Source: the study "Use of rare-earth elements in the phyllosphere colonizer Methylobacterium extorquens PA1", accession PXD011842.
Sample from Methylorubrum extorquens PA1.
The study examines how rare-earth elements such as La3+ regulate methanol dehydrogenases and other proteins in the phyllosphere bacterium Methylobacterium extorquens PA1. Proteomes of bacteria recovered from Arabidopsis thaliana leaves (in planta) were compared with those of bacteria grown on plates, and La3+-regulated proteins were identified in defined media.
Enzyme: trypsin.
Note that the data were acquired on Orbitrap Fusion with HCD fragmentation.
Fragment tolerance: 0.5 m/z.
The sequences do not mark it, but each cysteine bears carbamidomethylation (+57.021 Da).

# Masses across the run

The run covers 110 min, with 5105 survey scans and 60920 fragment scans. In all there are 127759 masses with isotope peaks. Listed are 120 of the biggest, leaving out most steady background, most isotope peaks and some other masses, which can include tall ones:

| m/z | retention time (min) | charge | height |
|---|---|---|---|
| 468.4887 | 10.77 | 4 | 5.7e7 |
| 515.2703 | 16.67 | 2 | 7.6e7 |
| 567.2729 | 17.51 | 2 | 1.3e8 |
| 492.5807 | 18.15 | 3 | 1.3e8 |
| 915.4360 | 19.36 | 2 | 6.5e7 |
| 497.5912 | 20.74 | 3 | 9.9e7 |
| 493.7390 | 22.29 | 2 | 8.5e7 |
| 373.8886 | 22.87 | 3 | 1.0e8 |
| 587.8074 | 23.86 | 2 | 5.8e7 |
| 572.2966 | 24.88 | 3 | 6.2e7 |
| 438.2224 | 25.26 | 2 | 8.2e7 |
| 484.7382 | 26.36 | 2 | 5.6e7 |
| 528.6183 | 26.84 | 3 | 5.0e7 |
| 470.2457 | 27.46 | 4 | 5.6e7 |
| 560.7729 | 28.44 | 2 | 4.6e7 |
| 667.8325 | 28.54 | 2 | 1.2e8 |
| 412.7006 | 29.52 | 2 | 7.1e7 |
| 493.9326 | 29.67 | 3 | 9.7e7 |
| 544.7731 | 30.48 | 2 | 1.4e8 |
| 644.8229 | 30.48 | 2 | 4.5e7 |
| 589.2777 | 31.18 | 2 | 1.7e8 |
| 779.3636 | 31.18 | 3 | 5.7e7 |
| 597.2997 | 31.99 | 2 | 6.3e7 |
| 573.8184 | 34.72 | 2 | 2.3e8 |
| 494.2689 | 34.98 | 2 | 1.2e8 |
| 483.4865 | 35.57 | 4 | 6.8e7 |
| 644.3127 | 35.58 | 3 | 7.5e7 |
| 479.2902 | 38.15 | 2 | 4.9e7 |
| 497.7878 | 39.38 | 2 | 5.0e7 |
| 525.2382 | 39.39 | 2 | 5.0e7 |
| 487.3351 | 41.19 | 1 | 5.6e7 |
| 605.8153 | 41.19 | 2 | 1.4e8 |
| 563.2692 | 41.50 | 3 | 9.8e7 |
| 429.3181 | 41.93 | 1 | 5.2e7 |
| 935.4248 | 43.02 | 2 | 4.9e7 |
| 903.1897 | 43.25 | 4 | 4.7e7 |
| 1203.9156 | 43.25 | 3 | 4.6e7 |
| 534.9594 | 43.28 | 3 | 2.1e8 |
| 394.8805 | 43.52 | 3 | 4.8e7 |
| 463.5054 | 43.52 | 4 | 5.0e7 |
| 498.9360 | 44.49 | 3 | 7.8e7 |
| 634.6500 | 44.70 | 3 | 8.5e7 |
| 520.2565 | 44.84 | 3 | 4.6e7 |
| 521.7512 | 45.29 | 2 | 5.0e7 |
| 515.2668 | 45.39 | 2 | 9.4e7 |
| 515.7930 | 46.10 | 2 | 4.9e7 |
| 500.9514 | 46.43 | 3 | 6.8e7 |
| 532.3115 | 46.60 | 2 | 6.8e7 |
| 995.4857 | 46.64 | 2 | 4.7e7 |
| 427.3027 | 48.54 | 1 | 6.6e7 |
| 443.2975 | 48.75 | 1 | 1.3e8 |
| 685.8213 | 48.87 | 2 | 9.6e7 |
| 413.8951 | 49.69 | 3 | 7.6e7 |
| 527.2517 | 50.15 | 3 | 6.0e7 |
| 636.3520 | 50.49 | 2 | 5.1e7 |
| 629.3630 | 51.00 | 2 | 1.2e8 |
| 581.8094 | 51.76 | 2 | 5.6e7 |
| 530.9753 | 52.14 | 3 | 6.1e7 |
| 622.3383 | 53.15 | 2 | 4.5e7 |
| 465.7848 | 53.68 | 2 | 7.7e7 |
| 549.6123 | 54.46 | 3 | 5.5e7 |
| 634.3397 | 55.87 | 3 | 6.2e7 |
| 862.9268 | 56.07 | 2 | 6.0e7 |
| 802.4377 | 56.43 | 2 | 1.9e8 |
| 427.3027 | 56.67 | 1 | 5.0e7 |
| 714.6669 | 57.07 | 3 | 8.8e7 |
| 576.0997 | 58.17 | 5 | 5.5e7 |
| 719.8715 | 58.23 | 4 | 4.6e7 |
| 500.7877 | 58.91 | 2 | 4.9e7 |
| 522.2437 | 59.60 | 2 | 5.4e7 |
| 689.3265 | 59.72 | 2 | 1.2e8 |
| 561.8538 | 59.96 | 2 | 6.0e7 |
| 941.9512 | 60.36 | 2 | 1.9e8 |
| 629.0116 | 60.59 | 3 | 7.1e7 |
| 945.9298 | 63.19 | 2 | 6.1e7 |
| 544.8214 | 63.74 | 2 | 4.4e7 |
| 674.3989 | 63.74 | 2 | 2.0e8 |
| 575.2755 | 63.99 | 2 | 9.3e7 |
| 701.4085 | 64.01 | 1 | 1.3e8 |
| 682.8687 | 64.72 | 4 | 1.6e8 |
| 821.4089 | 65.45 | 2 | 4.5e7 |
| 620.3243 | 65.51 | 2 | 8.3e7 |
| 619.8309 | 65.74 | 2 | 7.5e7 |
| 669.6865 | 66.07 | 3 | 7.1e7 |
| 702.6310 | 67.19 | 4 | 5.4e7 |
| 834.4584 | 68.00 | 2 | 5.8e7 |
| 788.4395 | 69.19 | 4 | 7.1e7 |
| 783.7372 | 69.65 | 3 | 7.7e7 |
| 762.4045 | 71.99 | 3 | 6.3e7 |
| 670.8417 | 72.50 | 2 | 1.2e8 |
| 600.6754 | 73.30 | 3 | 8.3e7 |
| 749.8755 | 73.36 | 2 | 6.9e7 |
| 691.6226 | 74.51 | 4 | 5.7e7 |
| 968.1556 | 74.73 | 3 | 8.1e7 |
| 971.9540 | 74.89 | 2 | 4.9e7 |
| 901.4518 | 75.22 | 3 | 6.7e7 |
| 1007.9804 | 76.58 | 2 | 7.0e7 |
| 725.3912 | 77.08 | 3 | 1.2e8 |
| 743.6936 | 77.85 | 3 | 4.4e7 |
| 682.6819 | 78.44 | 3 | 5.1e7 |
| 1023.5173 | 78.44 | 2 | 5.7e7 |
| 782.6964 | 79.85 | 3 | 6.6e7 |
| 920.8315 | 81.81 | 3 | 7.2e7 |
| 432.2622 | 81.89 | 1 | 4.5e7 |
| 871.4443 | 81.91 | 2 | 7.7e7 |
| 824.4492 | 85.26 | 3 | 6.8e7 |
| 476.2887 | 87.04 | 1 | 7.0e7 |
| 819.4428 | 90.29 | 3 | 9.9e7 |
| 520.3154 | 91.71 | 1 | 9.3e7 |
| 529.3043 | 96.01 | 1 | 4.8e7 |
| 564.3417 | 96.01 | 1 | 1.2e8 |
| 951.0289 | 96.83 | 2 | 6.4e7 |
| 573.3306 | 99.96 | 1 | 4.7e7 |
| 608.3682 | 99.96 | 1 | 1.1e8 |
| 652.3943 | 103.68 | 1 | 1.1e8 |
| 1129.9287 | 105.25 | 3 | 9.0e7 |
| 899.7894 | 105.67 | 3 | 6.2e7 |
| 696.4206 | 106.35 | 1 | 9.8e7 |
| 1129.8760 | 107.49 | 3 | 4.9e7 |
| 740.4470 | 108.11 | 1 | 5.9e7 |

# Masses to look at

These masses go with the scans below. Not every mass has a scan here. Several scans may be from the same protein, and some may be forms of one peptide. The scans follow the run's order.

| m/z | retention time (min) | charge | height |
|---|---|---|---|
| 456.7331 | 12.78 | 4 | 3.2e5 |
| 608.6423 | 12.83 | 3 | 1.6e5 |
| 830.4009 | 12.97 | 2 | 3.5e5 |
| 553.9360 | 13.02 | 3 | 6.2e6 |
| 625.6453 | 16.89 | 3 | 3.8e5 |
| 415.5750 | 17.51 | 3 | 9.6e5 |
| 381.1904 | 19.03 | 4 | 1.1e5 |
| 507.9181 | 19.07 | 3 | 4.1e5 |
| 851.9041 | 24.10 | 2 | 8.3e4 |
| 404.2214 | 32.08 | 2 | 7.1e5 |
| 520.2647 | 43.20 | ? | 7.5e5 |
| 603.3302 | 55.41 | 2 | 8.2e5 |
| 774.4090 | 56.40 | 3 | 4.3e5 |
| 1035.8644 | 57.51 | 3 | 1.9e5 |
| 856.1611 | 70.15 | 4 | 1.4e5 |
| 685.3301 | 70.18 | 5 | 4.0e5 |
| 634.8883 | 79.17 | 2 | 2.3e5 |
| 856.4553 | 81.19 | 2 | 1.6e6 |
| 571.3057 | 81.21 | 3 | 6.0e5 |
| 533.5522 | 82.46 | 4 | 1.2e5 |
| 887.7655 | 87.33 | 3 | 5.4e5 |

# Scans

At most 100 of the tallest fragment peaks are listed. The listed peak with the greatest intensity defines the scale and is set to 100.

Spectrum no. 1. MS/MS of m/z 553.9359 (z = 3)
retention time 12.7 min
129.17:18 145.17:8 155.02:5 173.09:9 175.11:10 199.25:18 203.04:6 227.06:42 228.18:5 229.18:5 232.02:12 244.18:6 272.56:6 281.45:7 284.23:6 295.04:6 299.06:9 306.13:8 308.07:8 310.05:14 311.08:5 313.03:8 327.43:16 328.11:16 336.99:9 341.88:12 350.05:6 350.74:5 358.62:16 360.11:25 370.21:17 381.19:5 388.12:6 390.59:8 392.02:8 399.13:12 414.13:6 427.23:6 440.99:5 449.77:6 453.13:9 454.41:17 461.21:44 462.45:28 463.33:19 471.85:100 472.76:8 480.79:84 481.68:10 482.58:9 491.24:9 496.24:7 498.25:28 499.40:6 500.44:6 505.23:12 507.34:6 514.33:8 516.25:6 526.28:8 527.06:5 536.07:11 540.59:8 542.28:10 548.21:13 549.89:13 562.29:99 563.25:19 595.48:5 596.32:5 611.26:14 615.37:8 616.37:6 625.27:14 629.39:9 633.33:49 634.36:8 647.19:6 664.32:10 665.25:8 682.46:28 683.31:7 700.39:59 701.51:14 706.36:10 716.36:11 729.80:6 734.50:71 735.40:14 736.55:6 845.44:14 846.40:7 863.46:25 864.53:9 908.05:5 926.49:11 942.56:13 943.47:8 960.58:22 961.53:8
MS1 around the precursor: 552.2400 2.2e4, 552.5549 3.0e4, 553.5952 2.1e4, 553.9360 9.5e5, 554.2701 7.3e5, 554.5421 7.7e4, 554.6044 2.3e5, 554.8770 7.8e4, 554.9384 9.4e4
Suggested sequence: SDKGPGSAPETATTQGR (confidence 0.99)
Protein: Uncharacterized protein (BK022_24935, A0A1S1P242, Methylorubrum extorquens)
Interpreted peaks:
  471.85 y9-H2O 2+
  562.29 y5
  480.79 y9 2+
  734.50 y7
  700.39 b8
  633.33 y6
  461.21 y4
  360.11 y3
  863.46 y8
  960.58 y9
  563.25 y5 isotope
  370.21 b4-H2O
  701.51 b8 isotope
  735.40 y7 isotope
  611.26 b7-H2O
  548.21 p-H2O 3+
  549.89 b12 2+
  232.02 y2
  399.13 b9 2+
  716.36 y7-H2O
  926.49 b10
  175.11 y1
  542.28 b6
  629.39 b7
  864.53 y8 isotope
  961.53 y9 isotope
  634.36 y6 isotope
  615.37 y6-H2O
  203.04 b2
  516.25 y10 2+
  388.12 b4
  350.74 b8 2+

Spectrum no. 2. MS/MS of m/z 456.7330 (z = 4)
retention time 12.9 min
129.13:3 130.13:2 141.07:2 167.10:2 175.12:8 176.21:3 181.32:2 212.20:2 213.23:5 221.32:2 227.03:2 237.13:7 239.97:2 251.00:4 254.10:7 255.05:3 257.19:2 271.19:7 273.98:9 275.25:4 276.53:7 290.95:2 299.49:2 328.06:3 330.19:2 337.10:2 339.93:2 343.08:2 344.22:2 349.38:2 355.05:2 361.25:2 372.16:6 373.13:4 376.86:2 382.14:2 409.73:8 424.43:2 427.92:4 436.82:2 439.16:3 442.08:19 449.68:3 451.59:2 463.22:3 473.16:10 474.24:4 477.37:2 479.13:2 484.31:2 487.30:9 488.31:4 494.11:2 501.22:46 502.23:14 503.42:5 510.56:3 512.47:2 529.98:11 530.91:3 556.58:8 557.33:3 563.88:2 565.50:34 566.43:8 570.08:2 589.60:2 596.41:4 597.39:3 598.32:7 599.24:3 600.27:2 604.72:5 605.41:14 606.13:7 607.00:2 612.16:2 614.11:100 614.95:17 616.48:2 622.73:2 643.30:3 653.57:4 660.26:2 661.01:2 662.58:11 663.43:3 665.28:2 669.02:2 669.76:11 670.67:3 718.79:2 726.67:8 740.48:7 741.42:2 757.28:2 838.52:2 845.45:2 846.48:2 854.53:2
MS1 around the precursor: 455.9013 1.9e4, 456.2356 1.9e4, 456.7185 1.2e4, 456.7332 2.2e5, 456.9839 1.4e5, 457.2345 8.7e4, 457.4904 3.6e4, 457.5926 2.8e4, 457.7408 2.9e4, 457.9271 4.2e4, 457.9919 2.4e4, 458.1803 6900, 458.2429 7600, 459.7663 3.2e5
Suggested sequence: NRTEPPAGRGEGDNVVR (confidence 0.99)
Protein: Tim44 domain-containing protein (KEC54_08980, A0AAX3WNM7, Methylorubrum extorquens)
Interpreted peaks:
  614.11 y12 2+
  501.22 b4 or y9 2+
  565.50 y11 2+
  442.08 y13 3+
  662.58 y13 2+
  529.98 y10 2+
  669.76 b13 2+
  473.16 a4
  487.30 y4
  175.12 y1
  726.67 b14 2+ or y14 2+
  254.10 b2-NH3
  271.19 b2
  598.32 b5
  372.16 b3
  599.24 b5 isotope

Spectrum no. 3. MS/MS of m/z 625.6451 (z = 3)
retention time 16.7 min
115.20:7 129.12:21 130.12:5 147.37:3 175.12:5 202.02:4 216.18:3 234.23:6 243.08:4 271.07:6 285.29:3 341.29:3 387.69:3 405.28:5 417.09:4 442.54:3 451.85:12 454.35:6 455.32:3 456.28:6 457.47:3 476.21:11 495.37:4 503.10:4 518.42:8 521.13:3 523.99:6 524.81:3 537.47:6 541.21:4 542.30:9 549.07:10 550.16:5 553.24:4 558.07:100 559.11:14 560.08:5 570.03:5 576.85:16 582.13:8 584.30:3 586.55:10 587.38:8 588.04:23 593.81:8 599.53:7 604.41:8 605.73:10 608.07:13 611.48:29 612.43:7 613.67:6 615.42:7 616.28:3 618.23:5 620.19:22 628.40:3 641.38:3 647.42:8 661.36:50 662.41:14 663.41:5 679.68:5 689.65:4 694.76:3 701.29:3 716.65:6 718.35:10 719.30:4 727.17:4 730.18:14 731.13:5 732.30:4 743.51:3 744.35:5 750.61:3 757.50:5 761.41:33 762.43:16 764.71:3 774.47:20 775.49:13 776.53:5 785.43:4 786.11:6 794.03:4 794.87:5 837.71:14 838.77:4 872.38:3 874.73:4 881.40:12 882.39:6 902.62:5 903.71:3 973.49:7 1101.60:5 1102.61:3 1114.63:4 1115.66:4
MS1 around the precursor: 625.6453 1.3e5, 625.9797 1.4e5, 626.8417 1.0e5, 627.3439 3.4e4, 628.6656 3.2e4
Suggested sequence: (+43.01)-ASSQTKDPDKIGQAGNSK (confidence 0.80)
Protein: Uncharacterized protein (BK022_24935, A0A1S1P242, Methylorubrum extorquens), if the peptide is right
Interpreted peaks:
  558.07 y11 2+
  661.36 y7
  761.41 b7
  588.04 y17 3+
  129.12 y1-H2O
  774.47 y8
  762.43 b7 isotope
  662.41 y7 isotope
  730.18 y14 2+
  837.71 y16 2+
  775.49 y8 isotope
  608.07 b11 2+
  451.85 y9 2+
  881.40 y17 2+
  476.21 y5
  549.07 y11-H2O 2+
  542.30 b10-H2O 2+ or b16-H2O 3+
  604.41 y6
  115.20 b1
  973.49 b9
  234.23 y2
  405.28 y4
  1101.60 b10
  902.62 y9
  1114.63 y11
  417.09 b4
  202.02 b2
  1102.61 b10 isotope
  903.71 y9 isotope
  216.18 y2-H2O

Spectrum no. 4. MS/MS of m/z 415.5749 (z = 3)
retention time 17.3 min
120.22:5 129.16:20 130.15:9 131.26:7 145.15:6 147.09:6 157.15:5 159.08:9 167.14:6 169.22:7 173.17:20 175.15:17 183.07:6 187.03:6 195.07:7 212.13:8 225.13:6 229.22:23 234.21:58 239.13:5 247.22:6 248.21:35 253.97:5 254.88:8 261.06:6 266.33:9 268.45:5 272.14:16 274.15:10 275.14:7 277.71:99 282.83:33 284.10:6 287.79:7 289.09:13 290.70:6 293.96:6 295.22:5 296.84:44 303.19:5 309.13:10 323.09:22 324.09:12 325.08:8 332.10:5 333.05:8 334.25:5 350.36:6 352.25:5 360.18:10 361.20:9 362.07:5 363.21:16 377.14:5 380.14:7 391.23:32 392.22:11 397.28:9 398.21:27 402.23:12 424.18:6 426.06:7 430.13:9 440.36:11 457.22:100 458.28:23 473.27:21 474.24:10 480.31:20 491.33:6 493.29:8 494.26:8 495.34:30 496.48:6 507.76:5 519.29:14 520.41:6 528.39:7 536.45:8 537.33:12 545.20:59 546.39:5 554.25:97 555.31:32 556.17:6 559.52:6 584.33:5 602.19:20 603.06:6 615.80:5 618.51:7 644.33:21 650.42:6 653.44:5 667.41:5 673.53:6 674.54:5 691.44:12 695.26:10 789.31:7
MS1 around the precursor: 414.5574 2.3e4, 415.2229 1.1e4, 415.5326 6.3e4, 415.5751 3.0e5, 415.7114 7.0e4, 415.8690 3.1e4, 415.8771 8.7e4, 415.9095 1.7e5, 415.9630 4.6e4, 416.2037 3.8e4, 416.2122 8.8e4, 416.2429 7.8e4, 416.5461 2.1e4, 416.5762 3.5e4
Suggested sequence: TAKPPPVPPANR (confidence 0.99)
Protein: Uncharacterized protein (BK022_24935, A0A1S1P242, Methylorubrum extorquens)
Interpreted peaks:
  457.22 y4
  277.71 y5 2+
  554.25 y5
  296.84 b6 2+
  248.21 b5 2+
  555.31 y5 isotope
  495.34 b5
  398.21 b4
  458.28 y4 isotope
  229.22 y4 2+
  173.17 b2
  175.15 y1
  272.14 y2-NH3
  289.09 y2
  691.44 b7
  360.18 y3
  496.48 b5 isotope
  157.15 y1-H2O
  653.44 y6

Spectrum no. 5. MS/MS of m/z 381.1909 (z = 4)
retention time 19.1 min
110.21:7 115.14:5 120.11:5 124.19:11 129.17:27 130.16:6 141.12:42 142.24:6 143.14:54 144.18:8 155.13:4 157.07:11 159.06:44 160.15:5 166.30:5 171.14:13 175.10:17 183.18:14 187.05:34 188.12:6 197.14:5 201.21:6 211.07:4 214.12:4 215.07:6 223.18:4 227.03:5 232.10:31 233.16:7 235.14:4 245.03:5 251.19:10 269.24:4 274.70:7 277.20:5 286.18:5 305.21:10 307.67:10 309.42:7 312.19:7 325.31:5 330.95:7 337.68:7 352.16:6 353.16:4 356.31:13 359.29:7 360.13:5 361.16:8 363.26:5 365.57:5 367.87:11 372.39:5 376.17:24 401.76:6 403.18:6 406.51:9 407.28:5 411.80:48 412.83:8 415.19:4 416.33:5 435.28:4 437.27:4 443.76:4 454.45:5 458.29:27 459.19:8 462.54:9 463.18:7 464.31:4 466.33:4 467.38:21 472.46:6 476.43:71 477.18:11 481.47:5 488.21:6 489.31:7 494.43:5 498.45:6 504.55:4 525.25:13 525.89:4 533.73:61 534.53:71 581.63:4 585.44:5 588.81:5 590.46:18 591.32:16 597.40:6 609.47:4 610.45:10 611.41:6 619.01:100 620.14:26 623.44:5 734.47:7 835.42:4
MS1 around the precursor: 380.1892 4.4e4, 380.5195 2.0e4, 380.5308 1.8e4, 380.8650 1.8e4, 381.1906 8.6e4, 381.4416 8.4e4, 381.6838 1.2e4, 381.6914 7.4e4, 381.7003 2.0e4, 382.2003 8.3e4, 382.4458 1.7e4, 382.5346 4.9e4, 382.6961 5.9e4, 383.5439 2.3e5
Suggested sequence: GEVGLDEAHRPEGR (confidence 0.99)
Protein: DUF2125 domain-containing protein (BK022_08110, A0A1S1P8T8, Methylorubrum extorquens)
Interpreted peaks:
  619.01 y11 2+
  476.43 y8 2+
  533.73 y9 2+
  411.80 y7 2+
  159.06 a2
  187.05 b2
  232.10 y2
  458.29 y4
  376.17 y6 2+
  467.38 y8-H2O 2+
  590.46 y10 2+
  175.10 y1
  356.31 y9 3+
  157.07 y1-H2O
  307.67 y5 2+
  459.19 y4 isotope
  361.16 y3
  286.18 b3

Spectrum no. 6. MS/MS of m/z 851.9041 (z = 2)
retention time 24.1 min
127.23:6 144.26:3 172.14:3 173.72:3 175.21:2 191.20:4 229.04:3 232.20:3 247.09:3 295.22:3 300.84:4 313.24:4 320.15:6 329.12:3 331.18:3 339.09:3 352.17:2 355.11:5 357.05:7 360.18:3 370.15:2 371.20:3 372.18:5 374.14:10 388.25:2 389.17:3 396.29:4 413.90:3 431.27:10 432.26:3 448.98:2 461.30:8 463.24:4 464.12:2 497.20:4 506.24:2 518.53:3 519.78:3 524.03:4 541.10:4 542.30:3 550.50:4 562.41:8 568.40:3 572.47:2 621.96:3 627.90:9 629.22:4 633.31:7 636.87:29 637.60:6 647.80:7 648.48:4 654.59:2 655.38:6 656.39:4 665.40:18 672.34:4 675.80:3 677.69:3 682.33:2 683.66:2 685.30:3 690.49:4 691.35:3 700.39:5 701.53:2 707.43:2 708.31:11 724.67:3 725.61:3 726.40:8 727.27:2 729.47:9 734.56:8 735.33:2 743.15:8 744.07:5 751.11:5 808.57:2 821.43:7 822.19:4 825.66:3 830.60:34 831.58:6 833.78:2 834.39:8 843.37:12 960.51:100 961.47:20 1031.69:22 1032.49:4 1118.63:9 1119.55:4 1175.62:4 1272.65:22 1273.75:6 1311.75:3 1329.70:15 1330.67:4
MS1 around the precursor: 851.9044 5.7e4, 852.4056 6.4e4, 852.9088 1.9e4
Relative to scan 1, the neutral mass is about 43.01 Da heavier. Shared peaks include that scan's y1, y2, y3, y4, y5, y6, y7 and y9. Moved by the same mass: scan 1's b4 to 431.27, b7 to 672.34.
Suggested sequence: (+43.01)-SDKGPGSAPETATTQGR (confidence 0.90)
Protein: Uncharacterized protein (BK022_24935, A0A1S1P242, Methylorubrum extorquens)
Interpreted peaks:
  960.51 y9
  636.87 y13 2+
  1272.65 y13
  1031.69 y10
  961.47 y9 isotope
  665.40 y14 2+
  1329.70 y14
  374.14 b3
  431.27 b4
  1118.63 y11
  729.47 y15 2+
  627.90 y13-H2O 2+
  562.41 y5
  734.56 y7
  461.30 y4
  726.40 b8-NH3
  633.31 y6
  1273.75 y13 isotope
  655.38 b7-NH3
  672.34 b7
  1119.55 y11 isotope
  1330.67 y14 isotope
  1032.49 y10 isotope
  1175.62 y12
  232.20 y2
  360.18 y3
  568.40 b6-NH3
  1311.75 y14-H2O
  175.21 y1
  727.27 b8-NH3 isotope

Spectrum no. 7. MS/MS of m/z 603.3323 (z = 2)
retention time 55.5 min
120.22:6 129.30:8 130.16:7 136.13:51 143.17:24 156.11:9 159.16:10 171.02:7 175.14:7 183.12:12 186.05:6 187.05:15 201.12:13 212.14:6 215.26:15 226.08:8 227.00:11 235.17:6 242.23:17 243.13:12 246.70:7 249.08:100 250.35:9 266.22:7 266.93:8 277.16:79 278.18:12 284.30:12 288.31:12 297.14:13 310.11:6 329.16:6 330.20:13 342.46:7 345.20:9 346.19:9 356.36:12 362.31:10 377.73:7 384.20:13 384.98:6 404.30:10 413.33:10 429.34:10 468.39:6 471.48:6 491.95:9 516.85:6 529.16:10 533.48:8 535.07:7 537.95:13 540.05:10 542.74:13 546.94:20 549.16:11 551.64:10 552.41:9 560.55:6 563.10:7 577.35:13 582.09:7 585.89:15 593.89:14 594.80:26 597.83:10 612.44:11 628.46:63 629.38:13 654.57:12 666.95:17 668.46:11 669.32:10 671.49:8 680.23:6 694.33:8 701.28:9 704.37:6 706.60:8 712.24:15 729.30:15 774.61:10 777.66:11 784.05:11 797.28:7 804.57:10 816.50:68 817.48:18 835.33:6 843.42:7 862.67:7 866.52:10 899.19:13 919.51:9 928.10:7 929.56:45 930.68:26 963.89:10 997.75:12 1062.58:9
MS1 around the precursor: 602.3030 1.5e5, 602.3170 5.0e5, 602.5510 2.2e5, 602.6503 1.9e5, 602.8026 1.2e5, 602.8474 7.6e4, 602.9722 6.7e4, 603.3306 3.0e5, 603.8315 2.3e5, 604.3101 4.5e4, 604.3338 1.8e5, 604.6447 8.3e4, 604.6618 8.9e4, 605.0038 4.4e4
Suggested sequence: unassigned

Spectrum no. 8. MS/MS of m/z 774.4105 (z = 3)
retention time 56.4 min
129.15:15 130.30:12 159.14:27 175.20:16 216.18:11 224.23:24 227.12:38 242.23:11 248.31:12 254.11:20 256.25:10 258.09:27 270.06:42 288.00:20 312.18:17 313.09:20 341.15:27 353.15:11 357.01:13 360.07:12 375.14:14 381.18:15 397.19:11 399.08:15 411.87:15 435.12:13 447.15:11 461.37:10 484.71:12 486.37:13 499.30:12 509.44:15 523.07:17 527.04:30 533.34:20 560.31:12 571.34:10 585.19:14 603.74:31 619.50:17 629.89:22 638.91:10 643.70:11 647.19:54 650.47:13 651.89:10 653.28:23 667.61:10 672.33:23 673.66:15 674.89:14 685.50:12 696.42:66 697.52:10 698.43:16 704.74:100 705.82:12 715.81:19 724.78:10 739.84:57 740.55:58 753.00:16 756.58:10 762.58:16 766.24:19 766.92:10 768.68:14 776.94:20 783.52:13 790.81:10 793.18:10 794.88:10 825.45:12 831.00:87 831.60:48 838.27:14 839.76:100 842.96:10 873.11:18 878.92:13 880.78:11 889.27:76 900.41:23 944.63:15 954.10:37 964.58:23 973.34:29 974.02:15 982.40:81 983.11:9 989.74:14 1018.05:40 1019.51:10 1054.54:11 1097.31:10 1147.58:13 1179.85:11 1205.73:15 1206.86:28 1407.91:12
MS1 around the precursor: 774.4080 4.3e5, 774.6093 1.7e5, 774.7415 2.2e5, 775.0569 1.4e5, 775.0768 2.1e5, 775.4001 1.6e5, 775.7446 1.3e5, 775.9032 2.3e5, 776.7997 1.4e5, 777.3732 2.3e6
Suggested sequence: ESAAGEVQAADSPNGLKPLPTLR (confidence 0.95)
Protein: DUF2125 domain-containing protein (BK022_08110, A0A1S1P8T8, Methylorubrum extorquens)
Interpreted peaks:
  704.74 y13 2+
  839.76 y16 2+
  982.40 y19 2+
  889.27 y17 2+
  696.42 y6
  739.84 y14 2+
  647.19 y12 2+
  270.06 b3-H2O or y2-H2O
  603.74 y11 2+
  341.15 b4-H2O
  288.00 b3 or y2
  175.20 y1
  1205.73 y11
  768.68 p-H2O 3+
  486.37 y4
  825.45 b9-H2O
  1407.91 y13
  697.52 y6 isotope

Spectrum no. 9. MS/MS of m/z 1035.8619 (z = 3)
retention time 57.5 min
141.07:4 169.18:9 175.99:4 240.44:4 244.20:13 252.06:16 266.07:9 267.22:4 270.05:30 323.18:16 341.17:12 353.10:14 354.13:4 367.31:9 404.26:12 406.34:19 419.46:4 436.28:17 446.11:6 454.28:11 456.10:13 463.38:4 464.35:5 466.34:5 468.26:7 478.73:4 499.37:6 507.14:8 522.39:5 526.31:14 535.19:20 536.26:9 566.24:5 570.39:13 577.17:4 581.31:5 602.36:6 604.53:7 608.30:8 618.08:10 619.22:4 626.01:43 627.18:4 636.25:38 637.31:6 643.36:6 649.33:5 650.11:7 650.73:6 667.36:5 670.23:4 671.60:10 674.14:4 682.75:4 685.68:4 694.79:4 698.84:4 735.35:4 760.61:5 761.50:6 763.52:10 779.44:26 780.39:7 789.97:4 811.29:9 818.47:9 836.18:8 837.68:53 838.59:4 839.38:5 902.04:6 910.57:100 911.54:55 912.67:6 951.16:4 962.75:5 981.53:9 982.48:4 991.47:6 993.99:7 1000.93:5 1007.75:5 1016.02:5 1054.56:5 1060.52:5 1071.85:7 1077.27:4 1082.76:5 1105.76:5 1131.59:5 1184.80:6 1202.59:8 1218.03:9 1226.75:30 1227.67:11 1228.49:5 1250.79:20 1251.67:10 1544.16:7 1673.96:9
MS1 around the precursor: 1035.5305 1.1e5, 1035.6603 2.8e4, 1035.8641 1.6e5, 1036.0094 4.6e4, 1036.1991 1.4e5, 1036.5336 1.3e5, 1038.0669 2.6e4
Suggested sequence: none found

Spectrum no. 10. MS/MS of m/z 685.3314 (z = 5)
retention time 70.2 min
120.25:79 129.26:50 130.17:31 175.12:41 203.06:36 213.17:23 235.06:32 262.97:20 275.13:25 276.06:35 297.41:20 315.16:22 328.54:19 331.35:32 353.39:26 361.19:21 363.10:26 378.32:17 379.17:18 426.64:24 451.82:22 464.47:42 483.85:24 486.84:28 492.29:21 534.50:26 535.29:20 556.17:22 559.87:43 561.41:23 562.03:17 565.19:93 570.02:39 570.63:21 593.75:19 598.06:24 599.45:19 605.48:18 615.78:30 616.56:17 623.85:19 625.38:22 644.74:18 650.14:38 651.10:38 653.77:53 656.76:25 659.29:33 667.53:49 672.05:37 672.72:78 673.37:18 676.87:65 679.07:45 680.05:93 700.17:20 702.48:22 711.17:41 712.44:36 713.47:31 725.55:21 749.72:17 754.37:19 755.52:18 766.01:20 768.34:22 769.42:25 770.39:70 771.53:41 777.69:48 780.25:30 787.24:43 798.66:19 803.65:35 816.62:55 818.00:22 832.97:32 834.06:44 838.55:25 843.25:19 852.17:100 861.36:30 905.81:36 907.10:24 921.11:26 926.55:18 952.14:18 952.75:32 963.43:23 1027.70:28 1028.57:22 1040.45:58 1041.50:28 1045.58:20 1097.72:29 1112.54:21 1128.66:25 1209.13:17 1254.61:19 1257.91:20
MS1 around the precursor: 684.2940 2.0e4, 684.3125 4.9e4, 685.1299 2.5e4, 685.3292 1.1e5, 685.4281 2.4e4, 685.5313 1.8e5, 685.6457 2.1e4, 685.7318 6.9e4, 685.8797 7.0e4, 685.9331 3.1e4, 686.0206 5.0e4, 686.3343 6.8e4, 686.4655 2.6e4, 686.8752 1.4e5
Suggested sequence: GEKPSSFFTDRPAPNAFDDLTTGSIGTHWNR with an M+1 precursor (confidence 0.95)
Protein: Uncharacterized protein (KEC54_02555, A0AAX3WM62, Methylorubrum extorquens)
Interpreted peaks:
  852.17 b16 2+
  120.25 immonium F
  770.39 y6
  1040.45 b19 2+
  816.62 b15 2+
  175.12 y1
  771.53 y6 isotope
  711.17 b13 2+
  672.05 y12 2+
  952.75 y17 2+
  1027.70 y9
  1128.66 y10
  963.43 b9-H2O
  315.16 b3
  1028.57 y9 isotope

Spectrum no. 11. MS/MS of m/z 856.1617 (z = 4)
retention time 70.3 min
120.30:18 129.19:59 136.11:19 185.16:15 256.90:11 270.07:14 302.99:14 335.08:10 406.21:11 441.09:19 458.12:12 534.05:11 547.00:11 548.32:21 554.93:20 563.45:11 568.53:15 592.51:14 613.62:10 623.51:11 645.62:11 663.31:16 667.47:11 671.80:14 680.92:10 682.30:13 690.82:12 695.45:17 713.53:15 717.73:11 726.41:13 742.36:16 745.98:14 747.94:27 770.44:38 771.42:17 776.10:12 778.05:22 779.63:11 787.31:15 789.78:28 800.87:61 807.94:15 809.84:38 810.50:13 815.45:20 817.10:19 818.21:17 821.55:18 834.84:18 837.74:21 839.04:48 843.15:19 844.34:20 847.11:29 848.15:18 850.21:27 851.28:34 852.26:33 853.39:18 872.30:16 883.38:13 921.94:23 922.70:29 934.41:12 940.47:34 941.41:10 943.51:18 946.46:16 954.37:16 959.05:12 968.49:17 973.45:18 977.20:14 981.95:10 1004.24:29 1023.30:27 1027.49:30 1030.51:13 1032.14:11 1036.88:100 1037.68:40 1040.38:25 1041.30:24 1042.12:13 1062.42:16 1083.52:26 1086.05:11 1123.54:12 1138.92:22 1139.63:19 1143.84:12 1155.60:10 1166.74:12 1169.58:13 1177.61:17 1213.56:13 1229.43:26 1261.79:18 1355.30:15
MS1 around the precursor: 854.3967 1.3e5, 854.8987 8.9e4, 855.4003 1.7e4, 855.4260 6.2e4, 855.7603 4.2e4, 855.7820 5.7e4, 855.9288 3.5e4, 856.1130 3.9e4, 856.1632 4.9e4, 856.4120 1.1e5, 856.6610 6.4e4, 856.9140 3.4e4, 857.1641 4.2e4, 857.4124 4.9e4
Suggested sequence: GEKPSSFFTDRPAPNAFDDLTTGSIGTHWNR (confidence 0.95)
Protein: Uncharacterized protein (KEC54_02555, A0AAX3WM62, Methylorubrum extorquens)
Interpreted peaks:
  1036.88 y19 2+ or y28 3+
  770.44 y6
  1027.49 y9
  1229.43 y11
  1040.38 b19 2+
  771.42 y6 isotope
  1355.30 b26 2+
  713.53 y5
  883.38 y7

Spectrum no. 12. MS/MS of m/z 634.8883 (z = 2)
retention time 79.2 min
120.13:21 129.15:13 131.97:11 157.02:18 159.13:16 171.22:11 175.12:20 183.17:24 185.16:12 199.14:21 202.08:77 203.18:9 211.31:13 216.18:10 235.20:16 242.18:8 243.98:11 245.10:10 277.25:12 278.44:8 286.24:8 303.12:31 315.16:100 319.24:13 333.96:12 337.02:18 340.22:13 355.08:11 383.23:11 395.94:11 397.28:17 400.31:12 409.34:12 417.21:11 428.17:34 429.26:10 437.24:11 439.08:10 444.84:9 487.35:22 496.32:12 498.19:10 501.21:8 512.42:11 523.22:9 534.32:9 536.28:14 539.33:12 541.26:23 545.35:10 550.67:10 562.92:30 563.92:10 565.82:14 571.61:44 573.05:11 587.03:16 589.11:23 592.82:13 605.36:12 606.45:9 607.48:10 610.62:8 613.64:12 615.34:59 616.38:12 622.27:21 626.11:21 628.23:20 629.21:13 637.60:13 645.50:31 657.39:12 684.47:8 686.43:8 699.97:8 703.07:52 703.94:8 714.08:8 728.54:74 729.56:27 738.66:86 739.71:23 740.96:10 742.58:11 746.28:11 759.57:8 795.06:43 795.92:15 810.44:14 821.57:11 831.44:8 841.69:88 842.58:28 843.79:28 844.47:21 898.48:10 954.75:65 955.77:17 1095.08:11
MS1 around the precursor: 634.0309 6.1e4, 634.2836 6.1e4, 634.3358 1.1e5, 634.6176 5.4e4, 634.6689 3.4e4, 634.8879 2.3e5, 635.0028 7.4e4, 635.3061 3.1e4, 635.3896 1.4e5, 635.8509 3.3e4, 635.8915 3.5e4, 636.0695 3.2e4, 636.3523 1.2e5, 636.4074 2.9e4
Suggested sequence: SNIILLQALGAR (confidence 0.99)
Protein: Aspartate carbamoyltransferase catalytic subunit (pyrB, A9W737, Methylorubrum extorquens)
Interpreted peaks:
  315.16 b3
  841.69 y8
  202.08 b2
  728.54 y7
  954.75 y9
  615.34 y6
  428.17 b4
  303.12 y3
  842.58 y8 isotope
  729.56 y7 isotope
  541.26 b5
  487.35 y5
  626.11 p-H2O 2+
  175.12 y1
  157.02 y1-H2O
  955.77 y9 isotope
  400.31 a4
  616.38 y6 isotope
  185.16 b2-NH3
  429.26 b4 isotope
  523.22 b5-H2O
  286.24 y3-NH3

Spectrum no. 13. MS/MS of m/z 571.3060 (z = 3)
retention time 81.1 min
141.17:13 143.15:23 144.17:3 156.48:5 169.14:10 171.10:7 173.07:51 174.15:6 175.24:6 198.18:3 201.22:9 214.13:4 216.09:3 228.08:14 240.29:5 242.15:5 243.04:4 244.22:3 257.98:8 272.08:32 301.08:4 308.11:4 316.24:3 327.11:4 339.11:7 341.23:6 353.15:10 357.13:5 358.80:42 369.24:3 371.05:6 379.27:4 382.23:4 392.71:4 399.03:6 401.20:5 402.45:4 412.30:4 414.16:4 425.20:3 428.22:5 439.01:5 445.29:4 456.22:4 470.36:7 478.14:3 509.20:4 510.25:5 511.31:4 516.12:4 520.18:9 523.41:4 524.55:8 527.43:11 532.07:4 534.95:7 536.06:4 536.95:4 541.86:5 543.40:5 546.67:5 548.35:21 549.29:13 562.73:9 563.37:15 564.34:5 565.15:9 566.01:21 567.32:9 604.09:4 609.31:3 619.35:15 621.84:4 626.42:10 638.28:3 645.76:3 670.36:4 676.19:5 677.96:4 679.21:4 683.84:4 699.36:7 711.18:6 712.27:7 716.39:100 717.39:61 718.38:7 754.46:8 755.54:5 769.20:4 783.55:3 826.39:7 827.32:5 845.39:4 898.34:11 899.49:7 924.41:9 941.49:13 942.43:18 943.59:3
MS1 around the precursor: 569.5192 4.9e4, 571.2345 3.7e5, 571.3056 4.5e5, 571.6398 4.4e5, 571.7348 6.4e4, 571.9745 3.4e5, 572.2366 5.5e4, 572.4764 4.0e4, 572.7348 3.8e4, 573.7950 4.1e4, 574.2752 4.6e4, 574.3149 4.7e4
Suggested sequence: GLEQVVQLEPAFEPR (confidence 0.99)
Protein: Tim44 domain-containing protein (KEC54_08980, A0AAX3WNM7, Methylorubrum extorquens)
Interpreted peaks:
  716.39 y6
  358.80 y6 2+
  272.08 y2
  143.15 a2
  548.35 y4
  619.35 y5
  941.49 y8-NH3
  527.43 b5
  626.42 b6
  201.22 y3 2+
  754.46 b7
  171.10 b2
  175.24 y1
  401.20 y3
  428.22 b4
  845.39 y7

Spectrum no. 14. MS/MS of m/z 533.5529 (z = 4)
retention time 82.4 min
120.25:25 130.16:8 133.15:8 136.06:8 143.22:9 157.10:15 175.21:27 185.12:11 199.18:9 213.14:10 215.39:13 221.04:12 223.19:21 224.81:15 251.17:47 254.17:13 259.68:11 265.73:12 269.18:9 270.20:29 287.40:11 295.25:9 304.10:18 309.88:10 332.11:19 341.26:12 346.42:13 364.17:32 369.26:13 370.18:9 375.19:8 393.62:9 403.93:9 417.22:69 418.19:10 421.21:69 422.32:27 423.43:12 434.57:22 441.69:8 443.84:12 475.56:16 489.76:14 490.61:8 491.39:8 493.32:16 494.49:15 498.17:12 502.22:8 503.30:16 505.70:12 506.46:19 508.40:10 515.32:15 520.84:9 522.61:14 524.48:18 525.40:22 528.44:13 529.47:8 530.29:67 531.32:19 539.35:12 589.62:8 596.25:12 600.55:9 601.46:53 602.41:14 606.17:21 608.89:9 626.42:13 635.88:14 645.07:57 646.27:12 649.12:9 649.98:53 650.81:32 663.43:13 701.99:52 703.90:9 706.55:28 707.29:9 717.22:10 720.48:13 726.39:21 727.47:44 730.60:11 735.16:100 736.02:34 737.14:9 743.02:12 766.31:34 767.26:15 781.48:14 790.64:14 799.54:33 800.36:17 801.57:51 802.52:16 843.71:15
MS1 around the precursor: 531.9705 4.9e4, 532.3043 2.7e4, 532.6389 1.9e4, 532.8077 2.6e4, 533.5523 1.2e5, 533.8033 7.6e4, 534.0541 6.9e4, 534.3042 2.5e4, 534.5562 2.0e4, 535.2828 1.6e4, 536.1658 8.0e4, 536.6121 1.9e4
Suggested sequence: HLLGIEGLSRPDIEALLER (confidence 0.99)
Protein: Aspartate carbamoyltransferase catalytic subunit (pyrB, A9W737, Methylorubrum extorquens)
Interpreted peaks:
  735.16 y13 2+
  421.21 b4
  417.22 y3
  530.29 y4
  645.07 b12 2+
  649.98 y11 2+
  601.46 y5
  801.57 b15 2+
  251.17 b2
  766.31 b14 2+
  799.54 y14 2+
  364.17 b3
  706.55 y12 2+
  422.32 b4 isotope
  531.32 y4 isotope
  304.10 y2
  157.10 y1-H2O
  602.41 y5 isotope
  528.44 y9 2+
  663.43 b6
  720.48 b7
  418.19 y3 isotope

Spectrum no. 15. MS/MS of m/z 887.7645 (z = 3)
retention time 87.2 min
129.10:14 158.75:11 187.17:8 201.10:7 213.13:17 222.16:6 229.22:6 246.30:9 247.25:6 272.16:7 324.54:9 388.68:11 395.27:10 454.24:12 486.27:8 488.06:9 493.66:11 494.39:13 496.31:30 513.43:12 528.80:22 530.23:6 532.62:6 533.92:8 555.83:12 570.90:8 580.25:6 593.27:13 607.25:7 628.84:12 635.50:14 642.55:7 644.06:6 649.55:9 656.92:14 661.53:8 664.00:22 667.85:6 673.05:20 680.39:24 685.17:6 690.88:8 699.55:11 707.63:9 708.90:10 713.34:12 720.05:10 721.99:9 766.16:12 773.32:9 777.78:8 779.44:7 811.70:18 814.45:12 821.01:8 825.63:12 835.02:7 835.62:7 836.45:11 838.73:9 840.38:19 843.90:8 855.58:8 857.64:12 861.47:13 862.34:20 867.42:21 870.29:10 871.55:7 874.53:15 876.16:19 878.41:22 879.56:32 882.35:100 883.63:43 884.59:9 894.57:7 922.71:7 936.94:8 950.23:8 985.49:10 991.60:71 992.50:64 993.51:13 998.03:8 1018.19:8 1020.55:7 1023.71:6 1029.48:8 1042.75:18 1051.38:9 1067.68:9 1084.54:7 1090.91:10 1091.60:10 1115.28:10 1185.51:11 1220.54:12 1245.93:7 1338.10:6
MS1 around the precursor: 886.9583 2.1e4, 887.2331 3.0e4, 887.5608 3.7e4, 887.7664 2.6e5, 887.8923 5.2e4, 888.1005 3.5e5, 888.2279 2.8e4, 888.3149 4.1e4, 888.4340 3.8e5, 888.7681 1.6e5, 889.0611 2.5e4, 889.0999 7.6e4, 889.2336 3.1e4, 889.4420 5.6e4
Suggested sequence: DADGKVIDGNAETGVEVPDVWTFAR (confidence 0.99)
Protein: Tim44 domain-containing protein (KEC54_08980, A0AAX3WNM7, Methylorubrum extorquens)
Interpreted peaks:
  991.60 y8
  496.31 y8 2+
  680.39 y5
  528.80 b11 2+
  494.39 y4
  593.27 b12 2+
  814.45 b8
  1185.51 b12
  493.66 b10 2+
  699.55 b7
  985.49 b10
  246.30 y2
  721.99 b15 2+
  187.17 b2
  894.57 y7
  779.44 y6
  1084.54 b21 2+
  871.55 b9
  229.22 y2-NH3
  644.06 b13 2+

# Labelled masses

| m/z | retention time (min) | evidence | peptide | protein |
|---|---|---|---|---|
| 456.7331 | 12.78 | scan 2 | NRTEPPAGRGEGDNVVR | Tim44 domain-containing protein (A0AAX3WNM7) |
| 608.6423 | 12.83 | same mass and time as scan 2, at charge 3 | NRTEPPAGRGEGDNVVR | Tim44 domain-containing protein (A0AAX3WNM7) |
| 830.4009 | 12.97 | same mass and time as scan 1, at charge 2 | SDKGPGSAPETATTQGR | Uncharacterized protein (A0A1S1P242) |
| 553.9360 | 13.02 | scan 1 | SDKGPGSAPETATTQGR | Uncharacterized protein (A0A1S1P242) |
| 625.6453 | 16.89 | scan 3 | (+43.01)-ASSQTKDPDKIGQAGNSK (uncertain) | Uncharacterized protein (A0A1S1P242), if the peptide is right |
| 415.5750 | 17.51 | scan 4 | TAKPPPVPPANR | Uncharacterized protein (A0A1S1P242) |
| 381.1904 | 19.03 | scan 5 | GEVGLDEAHRPEGR | DUF2125 domain-containing protein (A0A1S1P8T8) |
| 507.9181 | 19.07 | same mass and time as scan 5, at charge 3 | GEVGLDEAHRPEGR | DUF2125 domain-containing protein (A0A1S1P8T8) |
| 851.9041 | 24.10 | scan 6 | (+43.01)-SDKGPGSAPETATTQGR | Uncharacterized protein (A0A1S1P242) |
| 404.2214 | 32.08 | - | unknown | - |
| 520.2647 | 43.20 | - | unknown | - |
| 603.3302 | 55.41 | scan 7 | unknown | - |
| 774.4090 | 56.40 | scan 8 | ESAAGEVQAADSPNGLKPLPTLR | DUF2125 domain-containing protein (A0A1S1P8T8) |
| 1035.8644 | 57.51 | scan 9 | unknown | - |
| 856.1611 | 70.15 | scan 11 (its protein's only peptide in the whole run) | GEKPSSFFTDRPAPNAFDDLTTGSIGTHWNR | Uncharacterized protein (A0AAX3WM62) (rests on one peptide) |
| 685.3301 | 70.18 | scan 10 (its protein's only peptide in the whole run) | GEKPSSFFTDRPAPNAFDDLTTGSIGTHWNR with an M+1 precursor | Uncharacterized protein (A0AAX3WM62) (rests on one peptide) |
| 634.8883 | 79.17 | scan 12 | SNIILLQALGAR | pyrB |
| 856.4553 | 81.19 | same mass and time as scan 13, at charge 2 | GLEQVVQLEPAFEPR | Tim44 domain-containing protein (A0AAX3WNM7) |
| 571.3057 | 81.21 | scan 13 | GLEQVVQLEPAFEPR | Tim44 domain-containing protein (A0AAX3WNM7) |
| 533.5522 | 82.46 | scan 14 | HLLGIEGLSRPDIEALLER | pyrB |
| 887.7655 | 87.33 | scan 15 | DADGKVIDGNAETGVEVPDVWTFAR | Tim44 domain-containing protein (A0AAX3WNM7) |

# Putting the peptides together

- Scans 1, 4 and 6: 2 peptides of Uncharacterized protein (BK022_24935, A0A1S1P242, Methylorubrum extorquens). These scans cover residues 2-30 of its 60 residues. Scan 3 may belong here too.
- Scans 2, 13 and 15: 3 peptides of Tim44 domain-containing protein (KEC54_08980, A0AAX3WNM7, Methylorubrum extorquens). These scans cover residues 44-60, 94-108 and 197-221 of its 239 residues.
- Scans 5 and 8: 2 peptides of DUF2125 domain-containing protein (BK022_08110, A0A1S1P8T8, Methylorubrum extorquens). These scans cover residues 267-280 and 323-345 of its 367 residues.
- Scans 12 and 14: 2 peptides of Aspartate carbamoyltransferase catalytic subunit (pyrB, A9W737, Methylorubrum extorquens). These scans cover residues 13-31 and 179-190 of its 315 residues.